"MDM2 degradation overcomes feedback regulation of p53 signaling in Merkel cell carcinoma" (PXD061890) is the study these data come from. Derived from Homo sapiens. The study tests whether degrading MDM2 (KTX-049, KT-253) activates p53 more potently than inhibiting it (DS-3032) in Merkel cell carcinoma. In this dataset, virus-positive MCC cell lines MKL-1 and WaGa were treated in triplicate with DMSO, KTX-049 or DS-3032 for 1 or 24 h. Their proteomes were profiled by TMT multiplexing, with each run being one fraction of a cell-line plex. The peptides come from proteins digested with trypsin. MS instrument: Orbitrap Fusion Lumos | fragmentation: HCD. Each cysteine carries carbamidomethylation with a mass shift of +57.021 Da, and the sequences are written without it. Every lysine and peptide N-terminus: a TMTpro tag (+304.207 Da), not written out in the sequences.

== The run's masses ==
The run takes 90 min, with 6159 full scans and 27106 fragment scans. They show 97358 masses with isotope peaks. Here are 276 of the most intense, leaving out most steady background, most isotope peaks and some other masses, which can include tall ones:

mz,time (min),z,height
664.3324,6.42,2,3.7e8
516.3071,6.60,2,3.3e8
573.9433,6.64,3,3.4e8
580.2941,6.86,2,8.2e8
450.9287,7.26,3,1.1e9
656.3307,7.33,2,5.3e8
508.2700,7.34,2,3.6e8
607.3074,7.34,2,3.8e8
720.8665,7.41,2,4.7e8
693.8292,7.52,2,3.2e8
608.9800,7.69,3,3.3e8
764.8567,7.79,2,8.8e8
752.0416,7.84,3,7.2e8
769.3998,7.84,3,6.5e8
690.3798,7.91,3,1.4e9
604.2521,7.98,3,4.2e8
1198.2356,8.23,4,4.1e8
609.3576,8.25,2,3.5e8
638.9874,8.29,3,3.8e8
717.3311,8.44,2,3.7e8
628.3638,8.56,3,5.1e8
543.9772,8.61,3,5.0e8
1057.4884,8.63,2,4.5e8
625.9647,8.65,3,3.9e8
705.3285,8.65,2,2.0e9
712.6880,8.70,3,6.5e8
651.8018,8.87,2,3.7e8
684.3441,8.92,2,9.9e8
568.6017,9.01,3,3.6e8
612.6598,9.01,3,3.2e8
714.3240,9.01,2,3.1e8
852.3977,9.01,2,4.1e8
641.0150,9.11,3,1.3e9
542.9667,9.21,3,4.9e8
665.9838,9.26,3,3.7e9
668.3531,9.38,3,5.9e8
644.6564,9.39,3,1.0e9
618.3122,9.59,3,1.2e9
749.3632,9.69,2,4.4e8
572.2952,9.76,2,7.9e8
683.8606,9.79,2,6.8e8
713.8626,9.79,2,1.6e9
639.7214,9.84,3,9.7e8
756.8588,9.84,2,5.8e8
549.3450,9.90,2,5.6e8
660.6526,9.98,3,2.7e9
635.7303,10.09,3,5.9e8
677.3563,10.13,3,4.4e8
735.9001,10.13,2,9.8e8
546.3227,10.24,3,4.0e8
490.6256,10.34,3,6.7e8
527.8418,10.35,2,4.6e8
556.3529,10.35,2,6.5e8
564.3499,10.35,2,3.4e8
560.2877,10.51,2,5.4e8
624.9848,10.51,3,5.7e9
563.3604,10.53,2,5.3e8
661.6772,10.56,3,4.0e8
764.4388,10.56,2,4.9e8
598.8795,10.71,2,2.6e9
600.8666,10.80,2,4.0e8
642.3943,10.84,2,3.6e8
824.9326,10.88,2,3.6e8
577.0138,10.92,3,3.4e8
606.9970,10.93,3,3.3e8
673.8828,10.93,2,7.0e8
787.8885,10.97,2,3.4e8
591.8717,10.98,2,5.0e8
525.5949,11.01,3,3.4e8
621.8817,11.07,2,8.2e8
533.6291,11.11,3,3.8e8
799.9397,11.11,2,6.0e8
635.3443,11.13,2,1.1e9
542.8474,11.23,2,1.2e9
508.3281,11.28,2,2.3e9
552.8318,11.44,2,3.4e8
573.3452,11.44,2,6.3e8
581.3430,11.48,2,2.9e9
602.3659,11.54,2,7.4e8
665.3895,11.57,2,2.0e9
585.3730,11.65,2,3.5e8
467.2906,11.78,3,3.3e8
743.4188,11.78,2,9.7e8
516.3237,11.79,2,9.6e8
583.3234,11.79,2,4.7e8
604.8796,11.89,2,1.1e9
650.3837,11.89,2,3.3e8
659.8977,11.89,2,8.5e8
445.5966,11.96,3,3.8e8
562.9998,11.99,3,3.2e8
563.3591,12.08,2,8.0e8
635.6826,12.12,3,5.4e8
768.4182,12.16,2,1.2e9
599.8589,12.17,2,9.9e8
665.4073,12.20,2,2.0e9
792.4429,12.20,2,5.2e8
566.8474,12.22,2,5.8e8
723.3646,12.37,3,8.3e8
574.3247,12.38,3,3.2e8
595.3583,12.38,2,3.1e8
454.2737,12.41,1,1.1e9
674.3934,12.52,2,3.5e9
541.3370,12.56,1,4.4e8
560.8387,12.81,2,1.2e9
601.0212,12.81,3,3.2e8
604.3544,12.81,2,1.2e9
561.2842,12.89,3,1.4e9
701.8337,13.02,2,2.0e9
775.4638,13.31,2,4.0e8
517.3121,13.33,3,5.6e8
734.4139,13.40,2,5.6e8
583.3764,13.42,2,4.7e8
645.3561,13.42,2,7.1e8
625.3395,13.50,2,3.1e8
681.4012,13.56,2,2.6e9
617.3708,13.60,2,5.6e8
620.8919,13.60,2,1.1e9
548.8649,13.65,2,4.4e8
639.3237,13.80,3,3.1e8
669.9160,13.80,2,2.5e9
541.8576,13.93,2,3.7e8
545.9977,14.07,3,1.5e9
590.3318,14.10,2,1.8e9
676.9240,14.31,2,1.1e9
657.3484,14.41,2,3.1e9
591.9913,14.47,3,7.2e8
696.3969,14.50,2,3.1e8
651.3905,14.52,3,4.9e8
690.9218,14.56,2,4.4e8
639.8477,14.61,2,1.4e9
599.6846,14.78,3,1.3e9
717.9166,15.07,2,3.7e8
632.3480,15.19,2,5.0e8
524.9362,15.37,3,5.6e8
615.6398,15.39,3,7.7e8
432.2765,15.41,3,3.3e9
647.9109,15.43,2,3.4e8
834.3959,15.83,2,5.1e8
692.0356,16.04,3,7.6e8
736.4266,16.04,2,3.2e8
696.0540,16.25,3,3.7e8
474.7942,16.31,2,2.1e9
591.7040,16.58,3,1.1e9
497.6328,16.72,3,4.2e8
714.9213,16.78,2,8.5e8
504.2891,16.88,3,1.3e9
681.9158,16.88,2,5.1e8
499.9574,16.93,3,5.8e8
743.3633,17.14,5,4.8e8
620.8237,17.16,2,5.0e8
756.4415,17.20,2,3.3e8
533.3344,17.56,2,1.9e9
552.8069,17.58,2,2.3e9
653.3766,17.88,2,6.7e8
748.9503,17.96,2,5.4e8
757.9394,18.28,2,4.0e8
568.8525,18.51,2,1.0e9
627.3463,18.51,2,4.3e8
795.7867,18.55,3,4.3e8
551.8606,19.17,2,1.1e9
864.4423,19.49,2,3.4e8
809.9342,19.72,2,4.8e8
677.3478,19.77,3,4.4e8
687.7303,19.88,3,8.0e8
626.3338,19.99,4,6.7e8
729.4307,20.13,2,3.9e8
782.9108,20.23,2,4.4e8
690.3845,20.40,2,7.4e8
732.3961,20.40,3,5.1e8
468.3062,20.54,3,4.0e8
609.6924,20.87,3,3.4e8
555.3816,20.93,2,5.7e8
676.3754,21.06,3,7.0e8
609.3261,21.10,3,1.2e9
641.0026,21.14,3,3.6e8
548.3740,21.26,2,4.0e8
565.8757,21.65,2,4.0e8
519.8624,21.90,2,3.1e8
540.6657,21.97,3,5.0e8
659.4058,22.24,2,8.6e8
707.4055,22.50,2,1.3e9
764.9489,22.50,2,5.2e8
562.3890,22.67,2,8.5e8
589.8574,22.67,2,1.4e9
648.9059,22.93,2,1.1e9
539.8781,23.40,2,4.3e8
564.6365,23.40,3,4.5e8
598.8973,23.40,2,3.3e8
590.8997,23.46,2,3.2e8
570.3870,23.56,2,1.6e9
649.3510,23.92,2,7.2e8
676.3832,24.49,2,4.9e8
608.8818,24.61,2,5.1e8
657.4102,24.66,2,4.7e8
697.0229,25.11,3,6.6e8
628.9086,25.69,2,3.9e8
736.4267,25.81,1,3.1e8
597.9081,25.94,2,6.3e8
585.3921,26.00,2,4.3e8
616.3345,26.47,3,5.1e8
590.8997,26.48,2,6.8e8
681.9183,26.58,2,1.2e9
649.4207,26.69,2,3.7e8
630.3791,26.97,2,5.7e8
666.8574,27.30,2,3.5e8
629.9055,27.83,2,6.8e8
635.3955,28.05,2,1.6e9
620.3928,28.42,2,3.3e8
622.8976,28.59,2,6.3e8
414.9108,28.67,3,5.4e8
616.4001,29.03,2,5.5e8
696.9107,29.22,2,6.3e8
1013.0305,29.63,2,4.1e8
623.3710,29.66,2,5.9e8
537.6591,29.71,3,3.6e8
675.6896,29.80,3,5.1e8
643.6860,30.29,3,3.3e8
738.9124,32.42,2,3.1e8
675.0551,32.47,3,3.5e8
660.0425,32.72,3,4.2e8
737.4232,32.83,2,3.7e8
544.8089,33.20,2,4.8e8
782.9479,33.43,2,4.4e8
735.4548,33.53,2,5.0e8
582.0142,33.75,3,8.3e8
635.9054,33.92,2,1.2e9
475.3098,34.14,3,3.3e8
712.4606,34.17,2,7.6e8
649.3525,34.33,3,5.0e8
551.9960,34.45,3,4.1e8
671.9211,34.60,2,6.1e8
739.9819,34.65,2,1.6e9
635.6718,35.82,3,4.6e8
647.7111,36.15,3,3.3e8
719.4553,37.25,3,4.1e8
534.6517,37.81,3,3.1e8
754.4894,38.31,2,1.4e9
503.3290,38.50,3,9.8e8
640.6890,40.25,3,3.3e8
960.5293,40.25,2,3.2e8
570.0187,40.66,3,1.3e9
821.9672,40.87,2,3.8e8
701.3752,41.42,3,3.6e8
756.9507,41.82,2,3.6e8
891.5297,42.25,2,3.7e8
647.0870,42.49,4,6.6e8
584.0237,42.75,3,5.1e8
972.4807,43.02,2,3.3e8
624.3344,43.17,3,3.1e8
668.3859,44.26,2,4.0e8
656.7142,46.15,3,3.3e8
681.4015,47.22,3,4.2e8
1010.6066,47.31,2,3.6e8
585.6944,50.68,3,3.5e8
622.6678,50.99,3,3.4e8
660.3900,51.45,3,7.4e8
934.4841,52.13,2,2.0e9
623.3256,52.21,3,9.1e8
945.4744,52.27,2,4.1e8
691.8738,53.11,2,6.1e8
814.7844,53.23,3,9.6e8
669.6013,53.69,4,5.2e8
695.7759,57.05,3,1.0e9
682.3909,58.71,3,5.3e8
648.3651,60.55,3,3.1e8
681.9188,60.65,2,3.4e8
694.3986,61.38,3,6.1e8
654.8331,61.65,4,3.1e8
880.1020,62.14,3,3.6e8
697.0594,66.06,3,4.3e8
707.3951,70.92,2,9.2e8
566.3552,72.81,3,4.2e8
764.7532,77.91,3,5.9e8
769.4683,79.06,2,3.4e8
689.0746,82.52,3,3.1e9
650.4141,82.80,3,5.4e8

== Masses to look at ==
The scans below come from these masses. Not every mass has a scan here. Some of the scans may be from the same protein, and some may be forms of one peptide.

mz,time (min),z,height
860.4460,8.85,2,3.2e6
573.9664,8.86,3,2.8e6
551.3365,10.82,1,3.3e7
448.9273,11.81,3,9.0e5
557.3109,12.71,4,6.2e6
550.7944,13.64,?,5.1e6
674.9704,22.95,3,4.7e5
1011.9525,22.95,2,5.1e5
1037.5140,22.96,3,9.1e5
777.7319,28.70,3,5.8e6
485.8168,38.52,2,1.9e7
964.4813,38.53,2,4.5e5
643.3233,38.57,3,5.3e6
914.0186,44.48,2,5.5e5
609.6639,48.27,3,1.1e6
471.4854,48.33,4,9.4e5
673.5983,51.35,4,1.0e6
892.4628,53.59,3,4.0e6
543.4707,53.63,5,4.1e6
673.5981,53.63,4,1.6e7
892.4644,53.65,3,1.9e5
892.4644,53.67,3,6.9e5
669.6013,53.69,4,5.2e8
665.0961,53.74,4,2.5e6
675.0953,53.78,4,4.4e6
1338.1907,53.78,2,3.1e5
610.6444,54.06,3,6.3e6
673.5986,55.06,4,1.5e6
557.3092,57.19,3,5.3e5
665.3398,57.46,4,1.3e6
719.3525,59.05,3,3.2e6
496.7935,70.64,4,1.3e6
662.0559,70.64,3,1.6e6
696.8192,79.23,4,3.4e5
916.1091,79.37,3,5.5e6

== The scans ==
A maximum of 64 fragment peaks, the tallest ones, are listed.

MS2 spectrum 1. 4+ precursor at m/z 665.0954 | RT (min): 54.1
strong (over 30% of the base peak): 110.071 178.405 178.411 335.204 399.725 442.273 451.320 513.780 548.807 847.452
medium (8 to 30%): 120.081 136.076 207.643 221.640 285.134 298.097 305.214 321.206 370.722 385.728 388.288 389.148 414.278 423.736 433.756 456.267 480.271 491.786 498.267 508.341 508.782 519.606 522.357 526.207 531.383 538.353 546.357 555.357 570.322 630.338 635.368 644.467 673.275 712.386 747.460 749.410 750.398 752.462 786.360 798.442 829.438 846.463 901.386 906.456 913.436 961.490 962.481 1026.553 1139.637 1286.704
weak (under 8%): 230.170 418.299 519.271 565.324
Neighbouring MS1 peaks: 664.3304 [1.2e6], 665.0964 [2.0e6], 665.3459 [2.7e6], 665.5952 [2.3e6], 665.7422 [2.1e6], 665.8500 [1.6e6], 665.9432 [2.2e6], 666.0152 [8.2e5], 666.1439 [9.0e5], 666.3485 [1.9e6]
Assignments: 451.320 y1 +K, 538.353 y2 +S, 635.368 y3 +D(-18.01), 749.410 y4 +N, 846.463 y5 +P, 423.736 y5++, 961.490 y6 +D, 442.273 b1 +H, 221.640 b1++, 555.357 b2 +L, 335.204 b3++ +N, 798.442 b4 +E, 399.725 b4++, 456.267 b5++ +I, 1026.553 b6 +D, 513.780 b6++, 1139.637 b7 +L, 570.322 b7++, 1286.704 b8 +F, 712.386 b9++ +H, 906.456 b12++ +CID, 829.438 y5-NH3, 414.278 a1, 285.134 int. FH, 298.097 int. HC, 389.148 int. CID, 526.207 int. HCID, 110.071 immonium H, 120.081 immonium F, 305.214 cleaved tag
Best match: HLNEIDLFHCIDPND(-18.01)SK
Probability: 0.85
Source protein: Prostaglandin E synthase 3 (PTGES3, Q15185)

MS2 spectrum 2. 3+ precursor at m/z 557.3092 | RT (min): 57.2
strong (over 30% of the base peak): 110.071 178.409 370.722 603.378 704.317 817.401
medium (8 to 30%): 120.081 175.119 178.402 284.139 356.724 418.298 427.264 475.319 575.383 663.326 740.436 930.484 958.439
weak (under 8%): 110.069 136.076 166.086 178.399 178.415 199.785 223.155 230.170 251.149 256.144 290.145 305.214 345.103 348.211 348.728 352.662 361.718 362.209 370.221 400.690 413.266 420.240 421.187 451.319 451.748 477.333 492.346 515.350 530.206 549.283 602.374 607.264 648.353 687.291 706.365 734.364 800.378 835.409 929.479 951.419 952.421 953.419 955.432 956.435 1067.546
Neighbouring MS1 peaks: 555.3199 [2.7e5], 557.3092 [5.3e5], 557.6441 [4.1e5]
Assignments: 175.119 y1 +R, 290.145 y2 +D, 421.187 y3 +M, 607.264 y4 +W, 704.317 y5 +P, 352.662 y5++, 817.401 y6 +L, 930.484 y7 +L, 1067.546 y8 +H, 418.298 b1 +L, 475.319 b2 +G, 603.378 b3 +Q, 740.436 b4 +H, 370.722 b4++, 427.264 b5++ +L, 687.291 y5-NH3, 800.378 y6-NH3, 400.690 y6-NH3++, 361.718 b4-H2O++, 362.209 b4-NH3++, 575.383 a3, 223.155 int. HL-CO, 251.149 int. HL, 256.144 int. PW-CO, 284.139 int. PW, 530.206 int. PWMD, 110.071 immonium H, 305.214 cleaved tag
Best match: LGQHLLPWMDR
Probability: 0.99
Source protein: Transcobalamin-2 (TCN2, P20062)

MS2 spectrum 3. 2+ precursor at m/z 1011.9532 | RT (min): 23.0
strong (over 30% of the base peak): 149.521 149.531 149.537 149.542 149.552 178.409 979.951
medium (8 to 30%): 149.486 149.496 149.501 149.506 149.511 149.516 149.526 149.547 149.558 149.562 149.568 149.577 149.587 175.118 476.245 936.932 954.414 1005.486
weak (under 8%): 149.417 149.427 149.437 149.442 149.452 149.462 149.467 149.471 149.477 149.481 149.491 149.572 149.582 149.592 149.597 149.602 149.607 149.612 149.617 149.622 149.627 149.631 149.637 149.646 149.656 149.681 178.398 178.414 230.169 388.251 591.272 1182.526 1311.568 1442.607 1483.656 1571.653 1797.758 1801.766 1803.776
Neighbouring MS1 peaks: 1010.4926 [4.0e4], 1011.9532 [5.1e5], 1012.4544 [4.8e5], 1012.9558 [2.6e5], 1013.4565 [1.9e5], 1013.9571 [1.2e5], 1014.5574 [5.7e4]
Assignments: 175.118 y1 +R, 476.245 y4 +ATE, 591.272 y5 +D, 954.414 y8 +YAE, 1182.526 y10 +LD, 1311.568 y11 +E, 1442.607 y12 +M, 1571.653 y13 +E, 1005.486 b6-CH4SO, 1483.656 b10-CH4SO, 979.951 prec-CH4SO++
Best match: M(+15.99)EMELDYAEDATER
Probability: 0.90
Source protein: G patch domain-containing protein 8 (GPATCH8, Q9UKJ3)

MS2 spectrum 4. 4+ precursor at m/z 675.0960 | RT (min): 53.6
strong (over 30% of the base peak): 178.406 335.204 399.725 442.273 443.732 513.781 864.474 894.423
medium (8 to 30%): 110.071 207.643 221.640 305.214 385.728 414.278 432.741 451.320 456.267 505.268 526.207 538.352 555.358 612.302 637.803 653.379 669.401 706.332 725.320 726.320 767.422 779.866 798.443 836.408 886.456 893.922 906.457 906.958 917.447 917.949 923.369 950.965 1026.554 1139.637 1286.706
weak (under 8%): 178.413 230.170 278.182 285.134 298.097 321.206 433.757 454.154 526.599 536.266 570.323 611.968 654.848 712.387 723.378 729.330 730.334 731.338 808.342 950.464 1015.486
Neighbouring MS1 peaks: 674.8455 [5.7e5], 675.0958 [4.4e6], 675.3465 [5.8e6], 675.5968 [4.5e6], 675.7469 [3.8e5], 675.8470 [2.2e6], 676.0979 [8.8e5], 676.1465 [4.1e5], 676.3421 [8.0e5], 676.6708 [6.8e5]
Compared with scan 1, the neutral mass is about 40.00 Da heavier. Recurring here: scan 1's b6, b6++, b7, b7++, b8, b9++, y1 and y2.
Assignments: 451.320 y1 +K, 538.352 y2 +S, 653.379 y3 +D, 767.422 y4 +N, 864.474 y5 +P, 432.741 y5++, 637.803 y8++ +CID(+21.98), 706.332 y9++ +H, 779.866 y10++ +F, 836.408 y11++ +L, 893.922 y12++ +D, 950.464 y13++ +I, 442.273 b1 +H, 221.640 b1++, 555.358 b2 +L, 278.182 b2++, 669.401 b3 +N, 335.204 b3++, 798.443 b4 +E, 399.725 b4++, 456.267 b5++ +I, 1026.554 b6 +D, 513.781 b6++, 1139.637 b7 +L, 570.323 b7++, 1286.706 b8 +F, 712.387 b9++ +H, 917.447 b12++ +CID(+21.98), 611.968 b12+++, 505.268 b6-NH3++, 414.278 a1, 285.134 int. FH, 298.097 int. HC, 110.071 immonium H, 305.214 cleaved tag, 612.302 b12+++ 13C, 894.423 y12++ 13C, 917.949 b12++ 13C, 950.965 y13++ 13C
Best match: HLNEIDLFHCIDPNDSK with a sodium ion in place of a proton (+21.982 Da) (unlocalised)
Probability: 0.90
Source protein: Prostaglandin E synthase 3 (PTGES3, Q15185)

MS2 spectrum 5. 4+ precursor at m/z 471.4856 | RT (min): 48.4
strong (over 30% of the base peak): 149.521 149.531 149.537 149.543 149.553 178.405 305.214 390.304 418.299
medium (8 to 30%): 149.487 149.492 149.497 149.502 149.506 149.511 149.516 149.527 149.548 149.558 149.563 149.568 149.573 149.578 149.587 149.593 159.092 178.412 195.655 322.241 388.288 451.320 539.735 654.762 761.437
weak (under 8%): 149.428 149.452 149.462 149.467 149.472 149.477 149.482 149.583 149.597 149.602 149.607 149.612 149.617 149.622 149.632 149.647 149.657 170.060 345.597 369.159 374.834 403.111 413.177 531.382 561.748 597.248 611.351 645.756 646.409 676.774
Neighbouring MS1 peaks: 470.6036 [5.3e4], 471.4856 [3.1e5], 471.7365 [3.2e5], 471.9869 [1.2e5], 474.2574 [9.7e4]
Assignments: 451.320 y1 +K, 611.351 y2 +C, 561.748 y6++, 676.774 y8++ +DD, 418.299 b1 +I, 531.382 b2 +L, 646.409 b3 +D, 761.437 b4 +D, 390.304 a1, 159.092 immonium W, 305.214 cleaved tag
Best match: ILDDWGETCK with a calcium ion in place of two protons (+37.947 Da) (unlocalised)
Probability: 0.90
Source protein: Mesencephalic astrocyte-derived neurotrophic factor (MANF, P55145)

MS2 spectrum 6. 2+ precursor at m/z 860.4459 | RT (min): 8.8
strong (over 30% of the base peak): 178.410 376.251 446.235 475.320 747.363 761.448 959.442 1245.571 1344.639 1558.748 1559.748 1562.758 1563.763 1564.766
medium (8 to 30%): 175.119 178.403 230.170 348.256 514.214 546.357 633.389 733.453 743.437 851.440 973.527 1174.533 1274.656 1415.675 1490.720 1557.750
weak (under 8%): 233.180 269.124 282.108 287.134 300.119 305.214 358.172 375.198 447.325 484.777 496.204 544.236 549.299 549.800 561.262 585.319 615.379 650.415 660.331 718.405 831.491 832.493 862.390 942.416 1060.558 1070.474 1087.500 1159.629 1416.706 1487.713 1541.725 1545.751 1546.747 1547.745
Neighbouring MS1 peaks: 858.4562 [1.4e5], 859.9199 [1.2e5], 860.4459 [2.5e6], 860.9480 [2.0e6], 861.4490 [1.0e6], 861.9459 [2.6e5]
Assignments: 175.119 y1 +R, 375.198 y3 +AE, 446.235 y4 +A, 561.262 y5 +D, 660.331 y6 +V, 747.363 y7 +S, 862.390 y8 +D, 959.442 y9 +P, 1087.500 y10 +Q, 1174.533 y11 +S, 1245.571 y12 +A, 1344.639 y13 +V, 376.251 b1 +A, 475.320 b2 +V, 546.357 b3 +A, 633.389 b4 +S, 761.448 b5 +Q, 973.527 b7 +PD, 1060.558 b8 +S, 1159.629 b9 +V, 1274.656 b10 +D, 287.134 y2-NH3, 358.172 y3-NH3, 544.236 y5-NH3, 942.416 y9-NH3, 1070.474 y10-NH3, 615.379 b4-H2O, 743.437 b5-H2O, 348.256 a1, 447.325 a2, 733.453 a5, 851.440 prec-H2O++, 282.108 int. PDS-H2O, 300.119 int. PDS, 514.214 int. PDSVD, 305.214 cleaved tag
Best match: AVASQPDSVDAAER
Probability: 0.99
Source protein: 4'-phosphopantetheine phosphatase (PANK4, Q9NVE7)

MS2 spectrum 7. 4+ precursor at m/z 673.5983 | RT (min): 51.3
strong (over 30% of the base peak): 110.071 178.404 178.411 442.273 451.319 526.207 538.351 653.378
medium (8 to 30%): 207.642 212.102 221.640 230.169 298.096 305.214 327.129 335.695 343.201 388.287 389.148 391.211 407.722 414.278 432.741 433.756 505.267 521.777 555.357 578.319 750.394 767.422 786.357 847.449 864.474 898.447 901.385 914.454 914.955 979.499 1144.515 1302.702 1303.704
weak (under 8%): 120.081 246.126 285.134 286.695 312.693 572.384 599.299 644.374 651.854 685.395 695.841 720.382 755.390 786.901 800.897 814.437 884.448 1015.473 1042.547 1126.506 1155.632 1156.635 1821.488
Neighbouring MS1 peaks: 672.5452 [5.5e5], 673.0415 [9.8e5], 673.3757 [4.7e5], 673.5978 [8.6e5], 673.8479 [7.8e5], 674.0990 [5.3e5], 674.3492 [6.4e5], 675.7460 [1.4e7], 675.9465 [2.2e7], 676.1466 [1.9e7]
Assignments: none made
Best match: unknown

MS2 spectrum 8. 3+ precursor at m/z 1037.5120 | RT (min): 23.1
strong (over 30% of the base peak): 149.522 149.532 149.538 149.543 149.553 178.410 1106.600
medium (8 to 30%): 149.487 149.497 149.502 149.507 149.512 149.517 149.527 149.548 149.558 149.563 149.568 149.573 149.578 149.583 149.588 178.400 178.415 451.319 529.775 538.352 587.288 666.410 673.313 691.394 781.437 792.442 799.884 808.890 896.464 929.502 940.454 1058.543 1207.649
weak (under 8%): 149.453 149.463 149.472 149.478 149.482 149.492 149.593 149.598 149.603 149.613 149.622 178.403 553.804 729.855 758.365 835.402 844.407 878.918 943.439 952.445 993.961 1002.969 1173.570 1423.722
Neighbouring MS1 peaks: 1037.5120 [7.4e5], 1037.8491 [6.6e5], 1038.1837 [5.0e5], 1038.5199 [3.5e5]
Assignments: 451.319 y1 +K, 538.352 y2 +S, 666.410 y4 +GA, 781.437 y5 +D, 896.464 y6 +D, 1106.600 y8 +PL, 553.804 y8++, 1207.649 y9 +T, 1423.722 y11 +SE, 691.394 b4, 792.442 b5 +T, 929.502 b6 +H, 1058.543 b7 +E, 529.775 b7++, 1173.570 b8 +N(+0.98), 587.288 b8++, 673.313 b10++ +GD, 729.855 b11++ +L, 758.365 b12++ +G, 808.890 b13++ +T, 844.407 b14++ +A, 952.445 b16++ +SE, 1002.969 b17++ +T, 799.884 b13-H2O++, 835.402 b14-H2O++, 878.918 b15-H2O++, 943.439 b16-H2O++, 993.961 b17-H2O++
Best match: AVTDTHEN(+0.98)GDLGTASETPLDDGASK
Probability: 0.99
Source protein: Golgi-associated PDZ and coiled-coil motif-containing protein (GOPC, Q9HD26)

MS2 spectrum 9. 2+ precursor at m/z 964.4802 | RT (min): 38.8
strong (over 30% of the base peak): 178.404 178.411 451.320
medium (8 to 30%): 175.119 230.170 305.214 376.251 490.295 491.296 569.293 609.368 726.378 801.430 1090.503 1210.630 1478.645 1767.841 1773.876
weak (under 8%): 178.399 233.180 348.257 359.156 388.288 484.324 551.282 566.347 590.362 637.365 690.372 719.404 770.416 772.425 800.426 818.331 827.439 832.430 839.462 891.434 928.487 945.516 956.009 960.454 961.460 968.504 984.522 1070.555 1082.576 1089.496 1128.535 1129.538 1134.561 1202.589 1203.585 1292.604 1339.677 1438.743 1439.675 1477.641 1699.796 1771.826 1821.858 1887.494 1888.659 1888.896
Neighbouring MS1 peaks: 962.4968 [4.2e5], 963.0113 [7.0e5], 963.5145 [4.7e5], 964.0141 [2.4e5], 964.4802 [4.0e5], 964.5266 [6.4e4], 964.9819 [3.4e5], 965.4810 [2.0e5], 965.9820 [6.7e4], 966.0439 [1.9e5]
Assignments: 451.320 y1 +K, 566.347 y2 +D, 726.378 y3 +C, 839.462 y4 +L, 968.504 y5 +E, 1128.535 y6 +C, 376.251 b1 +A, 490.295 b2 +N, 637.365 b3 +F, 800.426 b4 +Y, 960.454 b5 +C, 1089.496 b6 +E, 1202.589 b7 +L, 1477.641 b9 +CD, 348.257 a1, 609.368 a3, 305.214 cleaved tag
Best match: ANFYCELCDK
Probability: 0.99
Source protein: G patch domain-containing protein 8 (GPATCH8, Q9UKJ3) (or a close relative)

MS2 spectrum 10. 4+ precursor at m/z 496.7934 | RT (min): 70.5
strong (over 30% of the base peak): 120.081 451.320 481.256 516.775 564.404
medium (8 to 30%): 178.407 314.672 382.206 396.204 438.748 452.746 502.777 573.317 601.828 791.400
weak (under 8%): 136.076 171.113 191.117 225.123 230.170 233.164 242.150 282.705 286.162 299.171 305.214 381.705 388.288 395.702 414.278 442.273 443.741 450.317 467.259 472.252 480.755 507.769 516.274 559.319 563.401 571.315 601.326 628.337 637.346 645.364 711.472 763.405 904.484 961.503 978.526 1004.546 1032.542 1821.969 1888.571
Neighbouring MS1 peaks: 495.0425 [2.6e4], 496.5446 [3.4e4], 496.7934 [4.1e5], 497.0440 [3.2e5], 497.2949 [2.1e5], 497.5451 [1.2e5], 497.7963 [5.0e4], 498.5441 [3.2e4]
Assignments: 451.320 y1 +K, 564.404 y2 +L, 282.705 y2++, 711.472 y3 +F, 442.273 b1 +H, 571.315 b2 +E, 286.162 b2++, 628.337 b3 +G, 314.672 b3++, 791.400 b4 +Y, 396.204 b4++, 904.484 b5 +L, 452.746 b5++, 961.503 b6 +G, 481.256 b6++, 1032.542 b7 +A, 516.775 b7++, 573.317 b8++ +I, 601.828 b9++ +G, 637.346 b10++ +A, 443.741 b5-H2O++, 472.252 b6-H2O++, 507.769 b7-H2O++, 414.278 a1, 763.405 a4, 1004.546 a7, 171.113 int. LG, 242.150 int. LGA, 299.171 int. GAIG, 120.081 immonium F, 136.076 immonium Y, 305.214 cleaved tag
Best match: HEGYLGAIGAFLK
Probability: 0.99
Source protein: 4'-phosphopantetheine phosphatase (PANK4, Q9NVE7)

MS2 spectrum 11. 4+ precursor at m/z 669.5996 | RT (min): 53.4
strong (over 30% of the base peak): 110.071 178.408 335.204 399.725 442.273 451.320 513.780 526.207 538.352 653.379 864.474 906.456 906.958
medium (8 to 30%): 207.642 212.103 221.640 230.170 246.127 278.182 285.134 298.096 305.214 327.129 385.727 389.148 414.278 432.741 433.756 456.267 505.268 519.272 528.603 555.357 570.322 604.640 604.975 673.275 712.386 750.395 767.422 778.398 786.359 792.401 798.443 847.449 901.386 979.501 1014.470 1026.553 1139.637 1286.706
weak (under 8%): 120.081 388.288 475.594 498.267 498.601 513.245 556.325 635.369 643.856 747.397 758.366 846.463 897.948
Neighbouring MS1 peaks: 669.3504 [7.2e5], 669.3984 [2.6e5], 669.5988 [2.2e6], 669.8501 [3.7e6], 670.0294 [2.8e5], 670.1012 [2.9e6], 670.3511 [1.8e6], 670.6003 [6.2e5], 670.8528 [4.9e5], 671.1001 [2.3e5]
Against scan 1, the neutral mass is about 18.02 Da heavier. The peaks in common include that scan's b6++, b7, b7++, b8, b9++, b12++, y1 and y2. Moved by the same mass, divided by the ion's charge: scan 1's y3 to 653.379, y4 to 767.422, y5 to 864.474, y5++ to 432.741, y6 to 979.501.
Assignments: 451.320 y1 +K, 538.352 y2 +S, 653.379 y3 +D, 767.422 y4 +N, 864.474 y5 +P, 432.741 y5++, 979.501 y6 +D, 442.273 b1 +H, 221.640 b1++, 555.357 b2 +L, 278.182 b2++, 335.204 b3++ +N, 798.443 b4 +E, 399.725 b4++, 456.267 b5++ +I, 1026.553 b6 +D, 513.780 b6++, 1139.637 b7 +L, 570.322 b7++, 1286.706 b8 +F, 643.856 b8++, 712.386 b9++ +H, 792.401 b10++ +C, 528.603 b10+++, 906.456 b12++ +ID, 604.640 b12+++, 635.369 y3-H2O, 750.395 y4-NH3, 846.463 y5-H2O, 847.449 y5-NH3, 505.268 b6-NH3++, 897.948 b12-NH3++, 414.278 a1, 212.103 int. PN, 285.134 int. FH, 298.096 int. HC, 327.129 int. DPN, 389.148 int. CID, 513.245 int. DLFH, 526.207 int. HCID, 110.071 immonium H, 120.081 immonium F, 305.214 cleaved tag, 604.975 b12+++ 13C, 906.958 b12++ 13C
Best match: HLNEIDLFHCIDPNDSK
Probability: 0.99
Source protein: Prostaglandin E synthase 3 (PTGES3, Q15185)

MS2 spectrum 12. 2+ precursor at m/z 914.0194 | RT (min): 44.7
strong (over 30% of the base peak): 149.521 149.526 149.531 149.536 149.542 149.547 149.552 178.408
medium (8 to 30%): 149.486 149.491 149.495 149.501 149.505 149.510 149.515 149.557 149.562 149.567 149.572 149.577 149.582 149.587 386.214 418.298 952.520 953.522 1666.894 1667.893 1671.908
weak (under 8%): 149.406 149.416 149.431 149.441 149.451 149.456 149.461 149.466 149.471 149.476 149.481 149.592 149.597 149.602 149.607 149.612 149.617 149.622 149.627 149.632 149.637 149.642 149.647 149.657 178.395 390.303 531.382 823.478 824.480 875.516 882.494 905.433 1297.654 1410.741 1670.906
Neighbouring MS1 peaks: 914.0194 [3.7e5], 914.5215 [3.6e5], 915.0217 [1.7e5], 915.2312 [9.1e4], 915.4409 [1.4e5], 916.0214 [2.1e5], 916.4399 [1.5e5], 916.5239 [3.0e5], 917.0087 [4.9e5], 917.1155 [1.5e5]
Assignments: 386.214 y4, 823.478 y9, 952.520 y10 +E, 418.298 b1 +L, 531.382 b2 +L, 875.516 b5 +TQD, 390.303 a1
Best match: LLTQDEGPALVPGGR
Probability: 0.90
Source protein: Iron-sulfur cluster assembly factor IBA57, mitochondrial (IBA57, Q5T440)

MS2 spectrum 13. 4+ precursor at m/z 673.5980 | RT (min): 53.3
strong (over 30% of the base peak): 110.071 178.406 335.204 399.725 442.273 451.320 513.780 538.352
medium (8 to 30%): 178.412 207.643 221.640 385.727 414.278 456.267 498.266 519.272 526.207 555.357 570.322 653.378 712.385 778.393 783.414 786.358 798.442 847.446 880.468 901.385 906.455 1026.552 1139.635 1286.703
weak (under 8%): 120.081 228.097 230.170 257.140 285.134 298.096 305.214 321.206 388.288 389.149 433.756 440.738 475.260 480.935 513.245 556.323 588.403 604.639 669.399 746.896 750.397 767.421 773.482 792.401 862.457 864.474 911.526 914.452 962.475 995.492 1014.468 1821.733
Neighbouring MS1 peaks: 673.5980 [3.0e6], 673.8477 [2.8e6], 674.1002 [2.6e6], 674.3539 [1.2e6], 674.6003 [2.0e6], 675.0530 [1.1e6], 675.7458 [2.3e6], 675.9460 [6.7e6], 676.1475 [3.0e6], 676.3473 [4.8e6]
Relative to scan 11, this peptide measures about 15.99 Da heavier. Shared peaks include that scan's b9++, b10++, b12++, b12+++, y1, y2, y3 and y4. Shifted by that mass, divided by the ion's charge: scan 11's y5 to 880.468, y5++ to 440.738, y6 to 995.492.
Assignments: 451.320 y1 +K, 538.352 y2 +S, 653.378 y3 +D, 767.421 y4 +N, 880.468 y5 +P(+15.99), 440.738 y5++, 995.492 y6 +D, 442.273 b1 +H, 221.640 b1++, 555.357 b2 +L, 669.399 b3 +N, 335.204 b3++, 798.442 b4 +E, 399.725 b4++, 911.526 b5 +I, 456.267 b5++, 1026.552 b6 +D, 513.780 b6++, 1139.635 b7 +L, 570.322 b7++, 1286.703 b8 +F, 712.385 b9++ +H, 475.260 b9+++, 792.401 b10++ +C, 906.455 b12++ +ID, 604.639 b12+++, 750.397 y4-NH3, 862.457 y5-H2O, 414.278 a1, 228.097 int. P(+15.99)N, 257.140 int. FH-CO, 285.134 int. FH, 298.096 int. HC, 389.149 int. CID, 513.245 int. DLFH, 526.207 int. HCID, 110.071 immonium H, 120.081 immonium F, 305.214 cleaved tag
Best match: HLNEIDLFHCIDP(+15.99)NDSK
Probability: 0.75
Source protein: Prostaglandin E synthase 3 (PTGES3, Q15185), if the peptide is right

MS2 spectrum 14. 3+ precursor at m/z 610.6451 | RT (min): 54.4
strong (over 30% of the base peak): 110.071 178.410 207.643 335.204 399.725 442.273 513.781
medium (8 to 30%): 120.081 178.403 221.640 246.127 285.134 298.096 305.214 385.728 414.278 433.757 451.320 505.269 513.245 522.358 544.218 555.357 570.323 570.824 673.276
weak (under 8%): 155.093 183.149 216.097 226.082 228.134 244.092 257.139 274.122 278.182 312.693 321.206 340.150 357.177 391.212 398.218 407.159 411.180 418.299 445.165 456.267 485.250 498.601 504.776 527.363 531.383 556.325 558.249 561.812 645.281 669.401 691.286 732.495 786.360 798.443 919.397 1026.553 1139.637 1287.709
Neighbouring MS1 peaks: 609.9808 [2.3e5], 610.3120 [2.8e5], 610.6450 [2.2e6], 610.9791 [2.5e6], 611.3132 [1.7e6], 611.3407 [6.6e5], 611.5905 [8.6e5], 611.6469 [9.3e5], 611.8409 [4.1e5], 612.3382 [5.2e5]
Against scan 11, the neutral mass is about 845.46 Da lighter. Shared peaks include scan 11's b3++, b4, b4++, b5++, b6, b6++, b7 and b7++.
Assignments: 407.159 y3 +CID, 544.218 y4 +H, 691.286 y5 +F, 919.397 y7 +DL, 442.273 b1 +H, 221.640 b1++, 555.357 b2 +L, 278.182 b2++, 669.401 b3 +N, 335.204 b3++, 798.443 b4 +E, 399.725 b4++, 456.267 b5++ +I, 1026.553 b6 +D, 513.781 b6++, 1139.637 b7 +L, 570.323 b7++, 673.276 y5-H2O, 786.360 y6-H2O, 391.212 b4-NH3++, 504.776 b6-H2O++, 505.269 b6-NH3++, 561.812 b7-NH3++, 414.278 a1, 527.363 a2, 216.097 int. NE-CO, 226.082 int. NE-H2O, 228.134 int. LN, 244.092 int. NE, 246.127 int. CI-CO, 257.139 int. FH-CO, 274.122 int. CI, 285.134 int. FH, 298.096 int. HC, 357.177 int. LNE, 398.218 int. LFH, 411.180 int. HCI, 445.165 int. FHC, 513.245 int. DLFH, 558.249 int. LFHC, 110.071 immonium H, 120.081 immonium F, 305.214 cleaved tag, 570.824 b7++ 13C
Best match: HLNEIDLFHCID
Probability: 0.99
Source protein: Prostaglandin E synthase 3 (PTGES3, Q15185)

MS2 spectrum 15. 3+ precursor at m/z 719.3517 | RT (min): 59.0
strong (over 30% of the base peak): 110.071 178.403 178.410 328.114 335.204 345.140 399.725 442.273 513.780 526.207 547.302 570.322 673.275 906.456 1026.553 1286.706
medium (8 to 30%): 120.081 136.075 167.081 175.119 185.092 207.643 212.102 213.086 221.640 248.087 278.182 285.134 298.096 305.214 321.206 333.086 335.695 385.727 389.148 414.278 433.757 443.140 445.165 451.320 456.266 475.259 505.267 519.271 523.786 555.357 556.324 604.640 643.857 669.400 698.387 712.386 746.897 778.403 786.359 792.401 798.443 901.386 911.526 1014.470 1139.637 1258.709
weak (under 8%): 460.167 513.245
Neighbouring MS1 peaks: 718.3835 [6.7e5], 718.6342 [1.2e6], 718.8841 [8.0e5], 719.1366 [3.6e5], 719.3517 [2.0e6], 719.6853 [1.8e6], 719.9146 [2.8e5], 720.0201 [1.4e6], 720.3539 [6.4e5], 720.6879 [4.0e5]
Against scan 14, this peptide measures about 326.12 Da heavier. Recurring here: scan 14's b3++, b4, b4++, b5++, b6, b6++, b7 and b7++.
Assignments: 248.087 y2 +ND, 345.140 y3 +P, 460.167 y4 +D, 442.273 b1 +H, 221.640 b1++, 555.357 b2 +L, 278.182 b2++, 669.400 b3 +N, 335.204 b3++, 798.443 b4 +E, 399.725 b4++, 911.526 b5 +I, 456.266 b5++, 1026.553 b6 +D, 513.780 b6++, 1139.637 b7 +L, 570.322 b7++, 1286.706 b8 +F, 643.857 b8++, 712.386 b9++ +H, 792.401 b10++ +C, 906.456 b12++ +ID, 328.114 y3-NH3, 443.140 y4-NH3, 505.267 b6-NH3++, 414.278 a1, 1258.709 a8, 185.092 int. DP-CO, 212.102 int. PN, 213.086 int. DP, 285.134 int. FH, 298.096 int. HC, 389.148 int. CID, 445.165 int. FHC, 513.245 int. DLFH, 526.207 int. HCID, 110.071 immonium H, 120.081 immonium F, 305.214 cleaved tag
Best match: HLNEIDLFHCIDPND
Probability: 0.99
Source protein: Prostaglandin E synthase 3 (PTGES3, Q15185)

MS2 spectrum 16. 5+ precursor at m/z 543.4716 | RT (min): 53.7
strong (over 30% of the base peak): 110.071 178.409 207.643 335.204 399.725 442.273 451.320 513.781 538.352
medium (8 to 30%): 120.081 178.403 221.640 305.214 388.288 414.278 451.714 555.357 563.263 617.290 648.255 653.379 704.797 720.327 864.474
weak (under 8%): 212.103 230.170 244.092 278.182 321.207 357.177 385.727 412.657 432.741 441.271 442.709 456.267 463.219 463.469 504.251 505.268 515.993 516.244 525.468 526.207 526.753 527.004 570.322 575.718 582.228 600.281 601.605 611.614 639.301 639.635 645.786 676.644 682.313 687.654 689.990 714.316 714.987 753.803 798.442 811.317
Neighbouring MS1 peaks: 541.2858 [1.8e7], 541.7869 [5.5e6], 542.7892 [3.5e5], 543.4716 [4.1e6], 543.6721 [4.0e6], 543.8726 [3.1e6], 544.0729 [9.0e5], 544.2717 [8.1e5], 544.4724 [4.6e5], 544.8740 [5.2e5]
Against scan 11, this peptide measures about 37.95 Da heavier. Recurring here: that scan's b5++, b6++, b7++, y1, y2, y3, y5 and y5++. Shifted by that mass, divided by the ion's charge: that scan's b12+++ to 617.290.
Assignments: 451.320 y1 +K, 538.352 y2 +S, 653.379 y3 +D, 864.474 y5 +PN, 432.741 y5++, 645.786 y8++ +CID(+37.96), 714.316 y9++ +H, 563.263 y11+++ +LF, 601.605 y12+++ +D, 639.301 y13+++ +I, 682.313 y14+++ +E, 720.327 y15+++ +N, 442.273 b1 +H, 221.640 b1++, 555.357 b2 +L, 278.182 b2++, 335.204 b3++ +N, 798.442 b4 +E, 399.725 b4++, 456.267 b5++ +I, 513.781 b6++ +D, 570.322 b7++ +L, 617.290 b12+++, 687.654 b14+++ +PN, 505.268 b6-NH3++, 414.278 a1, 212.103 int. PN, 244.092 int. NE, 357.177 int. LNE, 110.071 immonium H, 120.081 immonium F, 305.214 cleaved tag, 639.635 y13+++ 13C
Best match: HLNEIDLFHCIDPNDSK and a potassium ion in place of a proton (+37.956 Da), position not fixed by the fragments
Probability: 0.90
Source protein: Prostaglandin E synthase 3 (PTGES3, Q15185)

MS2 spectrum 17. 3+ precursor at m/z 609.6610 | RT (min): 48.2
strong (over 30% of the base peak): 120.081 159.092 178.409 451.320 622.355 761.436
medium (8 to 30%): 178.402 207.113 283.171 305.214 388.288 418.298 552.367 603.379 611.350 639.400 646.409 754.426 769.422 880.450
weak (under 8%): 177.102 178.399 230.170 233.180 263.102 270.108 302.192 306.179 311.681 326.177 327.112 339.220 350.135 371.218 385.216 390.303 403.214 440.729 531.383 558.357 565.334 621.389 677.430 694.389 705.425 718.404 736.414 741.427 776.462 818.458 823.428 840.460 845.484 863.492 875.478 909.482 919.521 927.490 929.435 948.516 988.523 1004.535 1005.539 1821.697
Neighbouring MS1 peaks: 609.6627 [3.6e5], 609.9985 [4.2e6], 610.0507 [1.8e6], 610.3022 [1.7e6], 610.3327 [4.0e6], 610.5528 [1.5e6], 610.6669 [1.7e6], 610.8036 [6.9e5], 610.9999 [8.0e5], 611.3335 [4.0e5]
Against scan 5, this peptide measures about 55.95 Da lighter. The peaks in common include scan 5's b1, b2, b3, b4, y1 and y2.
Assignments: 451.320 y1 +K, 611.350 y2 +C, 306.179 y2++, 694.389 y3 +T(-18.01), 823.428 y4 +E, 880.450 y5 +G, 440.729 y5++, 418.298 b1 +I, 531.383 b2 +L, 646.409 b3 +D, 761.436 b4 +D, 1004.535 b6 +WG, 403.214 y4-H2O++, 390.303 a1, 270.108 int. GET(-18.01), 159.092 immonium W, 305.214 cleaved tag, 1005.539 b6 13C
Best match: ILDDWGET(-18.01)CK
Probability: 0.75
Runners-up: ILDDWGE(-18.01)TCK (confidence 0.10)
Source protein: Mesencephalic astrocyte-derived neurotrophic factor (MANF, P55145)

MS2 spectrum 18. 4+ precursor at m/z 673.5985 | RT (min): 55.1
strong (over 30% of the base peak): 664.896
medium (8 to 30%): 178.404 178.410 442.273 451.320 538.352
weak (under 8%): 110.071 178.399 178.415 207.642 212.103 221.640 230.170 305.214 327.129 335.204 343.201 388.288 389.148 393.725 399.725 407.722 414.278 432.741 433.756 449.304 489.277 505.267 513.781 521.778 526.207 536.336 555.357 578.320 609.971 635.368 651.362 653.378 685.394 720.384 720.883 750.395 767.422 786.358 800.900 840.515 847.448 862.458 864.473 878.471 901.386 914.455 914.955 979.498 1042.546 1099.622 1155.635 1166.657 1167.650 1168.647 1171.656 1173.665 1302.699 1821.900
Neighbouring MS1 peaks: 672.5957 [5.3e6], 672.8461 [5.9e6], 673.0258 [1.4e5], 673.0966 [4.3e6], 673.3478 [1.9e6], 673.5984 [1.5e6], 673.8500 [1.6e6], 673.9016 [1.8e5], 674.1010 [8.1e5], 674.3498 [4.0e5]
Assignments: none made
Best match: unknown

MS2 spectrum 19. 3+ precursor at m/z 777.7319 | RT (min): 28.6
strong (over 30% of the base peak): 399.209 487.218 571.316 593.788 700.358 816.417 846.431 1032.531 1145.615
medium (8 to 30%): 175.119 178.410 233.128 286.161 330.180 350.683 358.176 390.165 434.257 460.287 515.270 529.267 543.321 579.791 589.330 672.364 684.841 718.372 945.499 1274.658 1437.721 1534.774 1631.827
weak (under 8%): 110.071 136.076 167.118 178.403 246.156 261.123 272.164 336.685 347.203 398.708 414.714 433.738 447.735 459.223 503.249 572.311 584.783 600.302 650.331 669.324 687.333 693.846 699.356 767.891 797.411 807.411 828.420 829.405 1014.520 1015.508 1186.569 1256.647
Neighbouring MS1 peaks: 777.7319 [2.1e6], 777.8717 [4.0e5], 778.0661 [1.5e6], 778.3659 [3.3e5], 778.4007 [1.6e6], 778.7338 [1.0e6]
Assignments: 175.119 y1 +R, 246.156 y2 +A, 347.203 y3 +T, 460.287 y4 +I, 589.330 y5 +E, 718.372 y6 +E, 846.431 y7 +Q, 945.499 y8 +V, 1032.531 y9 +S, 1145.615 y10 +I, 1274.658 y11 +E, 1437.721 y12 +Y, 1534.774 y13 +P, 767.891 y13++, 1631.827 y14 +P, 816.417 y14++, 434.257 b1 +E, 571.316 b2 +H, 286.161 b2++, 700.358 b3 +E, 350.683 b3++, 797.411 b4 +P, 399.209 b4++, 447.735 b5++ +P, 529.267 b6++ +Y, 1186.569 b7 +E, 593.788 b7++, 650.331 b8++ +I, 693.846 b9++ +S, 807.411 b11++ +VQ, 330.180 y3-NH3, 828.420 y7-H2O, 829.405 y7-NH3, 414.714 y7-H2O++, 1014.520 y9-H2O, 1015.508 y9-NH3, 1256.647 y11-H2O, 584.783 b7-H2O++, 684.841 b9-H2O++, 543.321 a2, 672.364 a3, 233.128 int. PY-CO, 261.123 int. PY, 358.176 int. PPY, 390.165 int. PYE, 487.218 int. EPPY, 503.249 int. PYEI, 600.302 int. PPYEI, 687.333 int. PPYEIS, 110.071 immonium H, 136.076 immonium Y
Best match: EHEPPYEISVQEEITAR
Probability: 0.99
Source protein: 4'-phosphopantetheine phosphatase (PANK4, Q9NVE7)

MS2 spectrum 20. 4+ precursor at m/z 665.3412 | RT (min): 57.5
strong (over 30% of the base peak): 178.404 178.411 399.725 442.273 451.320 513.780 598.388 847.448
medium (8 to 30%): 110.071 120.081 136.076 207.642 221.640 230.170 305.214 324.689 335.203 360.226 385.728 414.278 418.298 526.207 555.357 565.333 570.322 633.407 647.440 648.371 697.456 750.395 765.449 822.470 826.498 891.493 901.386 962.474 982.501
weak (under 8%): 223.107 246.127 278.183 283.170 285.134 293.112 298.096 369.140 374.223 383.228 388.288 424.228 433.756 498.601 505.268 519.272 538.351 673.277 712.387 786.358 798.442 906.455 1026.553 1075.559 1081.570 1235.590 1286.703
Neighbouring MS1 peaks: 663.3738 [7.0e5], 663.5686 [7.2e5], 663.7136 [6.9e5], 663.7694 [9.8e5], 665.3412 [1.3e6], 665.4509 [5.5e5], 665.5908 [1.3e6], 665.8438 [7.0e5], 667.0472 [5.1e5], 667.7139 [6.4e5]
Compared with scan 11, this peptide measures about 17.03 Da lighter. The peaks in common include scan 11's b6, b6++, b7++, b8, b9++, b12++, y1 and y2. Shifted by that mass, divided by the ion's charge: scan 11's y4 to 750.395, y5 to 847.448, y5++ to 424.228, y6 to 962.474.
Assignments: 451.320 y1 +K, 538.351 y2 +S, 750.395 y4 +N(-17.03)D, 847.448 y5 +P, 424.228 y5++, 962.474 y6 +D, 1075.559 y7 +I, 1235.590 y8 +C, 442.273 b1 +H, 221.640 b1++, 555.357 b2 +L, 278.183 b2++, 335.203 b3++ +N, 798.442 b4 +E, 399.725 b4++, 1026.553 b6 +ID, 513.780 b6++, 570.322 b7++ +L, 1286.703 b8 +F, 712.387 b9++ +H, 906.455 b12++ +CID, 505.268 b6-NH3++, 414.278 a1, 285.134 int. FH, 298.096 int. HC, 526.207 int. HCID, 110.071 immonium H, 120.081 immonium F, 305.214 cleaved tag
Best match: HLNEIDLFHCIDPN(-17.03)DSK
Probability: 0.70
Source protein: Prostaglandin E synthase 3 (PTGES3, Q15185), if the peptide is right

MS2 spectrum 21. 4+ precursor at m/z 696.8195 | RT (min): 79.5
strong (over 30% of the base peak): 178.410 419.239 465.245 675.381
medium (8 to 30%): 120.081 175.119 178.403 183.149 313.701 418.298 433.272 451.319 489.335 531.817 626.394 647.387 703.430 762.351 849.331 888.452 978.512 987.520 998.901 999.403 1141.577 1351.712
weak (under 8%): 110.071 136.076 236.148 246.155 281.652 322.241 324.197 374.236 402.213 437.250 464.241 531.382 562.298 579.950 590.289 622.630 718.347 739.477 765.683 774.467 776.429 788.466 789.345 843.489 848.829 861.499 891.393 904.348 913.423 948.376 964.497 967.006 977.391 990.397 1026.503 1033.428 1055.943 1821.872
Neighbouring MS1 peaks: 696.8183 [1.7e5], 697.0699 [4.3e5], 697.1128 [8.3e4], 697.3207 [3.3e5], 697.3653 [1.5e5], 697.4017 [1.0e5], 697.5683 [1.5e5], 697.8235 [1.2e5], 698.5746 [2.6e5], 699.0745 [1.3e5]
Assignments: 175.119 y1 +R, 419.239 y3 +PF, 762.351 y7, 891.393 y8 +E, 848.829 y14++, 948.376 y16++ +AQ, 998.901 y17++ +T, 465.245 b1 +C, 562.298 b2 +P, 675.381 b3 +L, 788.466 b4 +L, 402.213 y3-NH3, 904.348 y15-NH3++, 990.397 y17-NH3++, 437.250 a1, 647.387 a3, 120.081 immonium F, 849.331 y14++ 13C, 999.403 y17++ 13C
Best match: CPLLTAQFFEQSEEGGNDPFR with a calcium ion in place of two protons (+37.947 Da); the site is not settled
Probability: 0.90
Source protein: Glomulin (GLMN, Q92990)

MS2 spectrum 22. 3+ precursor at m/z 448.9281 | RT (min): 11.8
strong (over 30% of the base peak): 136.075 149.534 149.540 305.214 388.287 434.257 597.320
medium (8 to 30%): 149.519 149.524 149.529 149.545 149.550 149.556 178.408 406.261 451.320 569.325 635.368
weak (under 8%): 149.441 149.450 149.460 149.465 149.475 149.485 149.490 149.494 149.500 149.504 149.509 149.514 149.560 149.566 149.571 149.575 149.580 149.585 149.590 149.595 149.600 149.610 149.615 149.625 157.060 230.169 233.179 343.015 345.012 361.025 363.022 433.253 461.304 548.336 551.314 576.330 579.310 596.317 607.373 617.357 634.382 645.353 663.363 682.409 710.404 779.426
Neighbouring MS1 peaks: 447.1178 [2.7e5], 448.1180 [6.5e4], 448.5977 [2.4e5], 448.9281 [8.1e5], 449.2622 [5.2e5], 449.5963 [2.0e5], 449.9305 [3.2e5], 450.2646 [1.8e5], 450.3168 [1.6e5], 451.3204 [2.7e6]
Assignments: none made
Best match: unassigned

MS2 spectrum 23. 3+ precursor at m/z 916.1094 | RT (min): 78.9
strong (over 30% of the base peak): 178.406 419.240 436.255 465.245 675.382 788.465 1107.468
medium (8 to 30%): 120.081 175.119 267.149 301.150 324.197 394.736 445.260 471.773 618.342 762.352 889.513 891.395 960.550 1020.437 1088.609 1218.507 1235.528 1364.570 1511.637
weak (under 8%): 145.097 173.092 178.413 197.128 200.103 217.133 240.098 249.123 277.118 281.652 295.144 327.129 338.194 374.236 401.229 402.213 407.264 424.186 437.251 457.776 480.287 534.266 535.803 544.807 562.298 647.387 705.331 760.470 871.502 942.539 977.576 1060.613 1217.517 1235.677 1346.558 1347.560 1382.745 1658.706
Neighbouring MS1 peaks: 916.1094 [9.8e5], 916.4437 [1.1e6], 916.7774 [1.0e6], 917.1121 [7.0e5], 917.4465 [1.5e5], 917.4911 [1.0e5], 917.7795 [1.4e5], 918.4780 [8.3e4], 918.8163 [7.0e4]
Compared with scan 21, the neutral mass is about 37.94 Da lighter. Shared peaks include that scan's b1, b2, b3, b4, y1, y3, y7 and y8.
Assignments: 175.119 y1 +R, 419.240 y3 +PF, 534.266 y4 +D, 705.331 y6 +GN, 762.352 y7 +G, 891.395 y8 +E, 1020.437 y9 +E, 1107.468 y10 +S, 1235.528 y11 +Q, 1364.570 y12 +E, 1511.637 y13 +F, 1658.706 y14 +F, 465.245 b1 +C, 562.298 b2 +P, 675.382 b3 +L, 788.465 b4 +L, 889.513 b5 +T, 960.550 b6 +A, 1088.609 b7 +Q, 1235.677 b8 +F, 1382.745 b9 +F, 401.229 y3-H2O, 402.213 y3-NH3, 1217.517 y11-H2O, 1218.507 y11-NH3, 1346.558 y12-H2O, 871.502 b5-H2O, 942.539 b6-H2O, 437.251 a1, 647.387 a3, 760.470 a4, 1060.613 a7, 145.097 int. TA-CO, 173.092 int. TA, 200.103 int. AQ, 249.123 int. FE-CO, 267.149 int. FF-CO, 277.118 int. FE, 295.144 int. FF, 301.150 int. TAQ, 327.129 int. NDP, 424.186 int. FFE, 120.081 immonium F, 1347.560 y12-H2O 13C
Best match: CPLLTAQFFEQSEEGGNDPFR
Probability: 0.99
Source protein: Glomulin (GLMN, Q92990)

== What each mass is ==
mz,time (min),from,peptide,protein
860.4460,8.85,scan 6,AVASQPDSVDAAER,PANK4
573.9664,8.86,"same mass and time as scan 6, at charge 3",AVASQPDSVDAAER,PANK4
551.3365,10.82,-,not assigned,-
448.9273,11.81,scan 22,not assigned,-
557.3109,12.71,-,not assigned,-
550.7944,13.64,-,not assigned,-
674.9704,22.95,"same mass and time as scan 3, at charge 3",M(+15.99)EMELDYAEDATER,GPATCH8
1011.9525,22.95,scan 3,M(+15.99)EMELDYAEDATER,GPATCH8
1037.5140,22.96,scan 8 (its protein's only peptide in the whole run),AVTDTHEN(+0.98)GDLGTASETPLDDGASK,GOPC (rests on one peptide)
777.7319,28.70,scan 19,EHEPPYEISVQEEITAR,PANK4
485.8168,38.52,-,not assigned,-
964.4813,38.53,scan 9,ANFYCELCDK,GPATCH8 (or a close relative)
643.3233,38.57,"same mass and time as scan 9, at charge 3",ANFYCELCDK,GPATCH8 (or a close relative)
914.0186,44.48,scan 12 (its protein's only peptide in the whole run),LLTQDEGPALVPGGR,IBA57 (rests on one peptide)
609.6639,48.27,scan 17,ILDDWGET(-18.01)CK (site uncertain),MANF
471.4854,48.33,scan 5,ILDDWGETCK + a calcium ion in place of two protons (+37.947 Da) (site open),MANF
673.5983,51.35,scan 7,not assigned,-
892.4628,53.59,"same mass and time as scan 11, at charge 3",HLNEIDLFHCIDPNDSK,PTGES3
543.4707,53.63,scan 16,"HLNEIDLFHCIDPNDSK plus a potassium ion in place of a proton (+37.956 Da), site not determined",PTGES3
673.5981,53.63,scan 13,HLNEIDLFHCIDP(+15.99)NDSK (uncertain),"PTGES3, if the peptide is right"
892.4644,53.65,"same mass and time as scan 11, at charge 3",HLNEIDLFHCIDPNDSK,PTGES3
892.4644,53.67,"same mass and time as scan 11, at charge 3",HLNEIDLFHCIDPNDSK,PTGES3
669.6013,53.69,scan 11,HLNEIDLFHCIDPNDSK,PTGES3
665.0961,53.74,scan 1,HLNEIDLFHCIDPND(-18.01)SK,PTGES3
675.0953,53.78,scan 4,"HLNEIDLFHCIDPNDSK, carrying a sodium ion in place of a proton (+21.982 Da) at an undetermined site",PTGES3
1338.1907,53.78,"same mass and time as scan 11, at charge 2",HLNEIDLFHCIDPNDSK,PTGES3
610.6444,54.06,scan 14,HLNEIDLFHCID,PTGES3
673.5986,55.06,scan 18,not assigned,-
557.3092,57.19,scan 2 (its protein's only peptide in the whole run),LGQHLLPWMDR,TCN2 (rests on one peptide)
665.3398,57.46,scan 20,HLNEIDLFHCIDPN(-17.03)DSK (uncertain),"PTGES3, if the peptide is right"
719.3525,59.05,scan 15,HLNEIDLFHCIDPND,PTGES3
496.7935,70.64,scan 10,HEGYLGAIGAFLK,PANK4
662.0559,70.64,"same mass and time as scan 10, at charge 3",HEGYLGAIGAFLK,PANK4
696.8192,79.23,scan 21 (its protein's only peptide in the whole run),"CPLLTAQFFEQSEEGGNDPFR and a calcium ion in place of two protons (+37.947 Da), position not fixed by the fragments",GLMN (rests on one peptide)
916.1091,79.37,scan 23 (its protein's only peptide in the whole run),CPLLTAQFFEQSEEGGNDPFR,GLMN (rests on one peptide)

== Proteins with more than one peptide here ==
- Scans 1, 4, 11, 14, 15 and 16: 3 peptides of Prostaglandin E synthase 3 (PTGES3, Q15185). These scans cover residues 49-65 of its 160 residues. Scans 13 and 20 may belong here too.
- Scans 3 and 9: 2 peptides of G patch domain-containing protein 8 (GPATCH8, Q9UKJ3). These scans cover residues 84-97 and 134-143 of its 1502 residues. 1 of the peptides could also come from a close relative.
- Scans 6, 10 and 19: 3 peptides of 4'-phosphopantetheine phosphatase (PANK4, Q9NVE7). These scans cover residues 74-90, 355-367 and 463-476 of its 773 residues.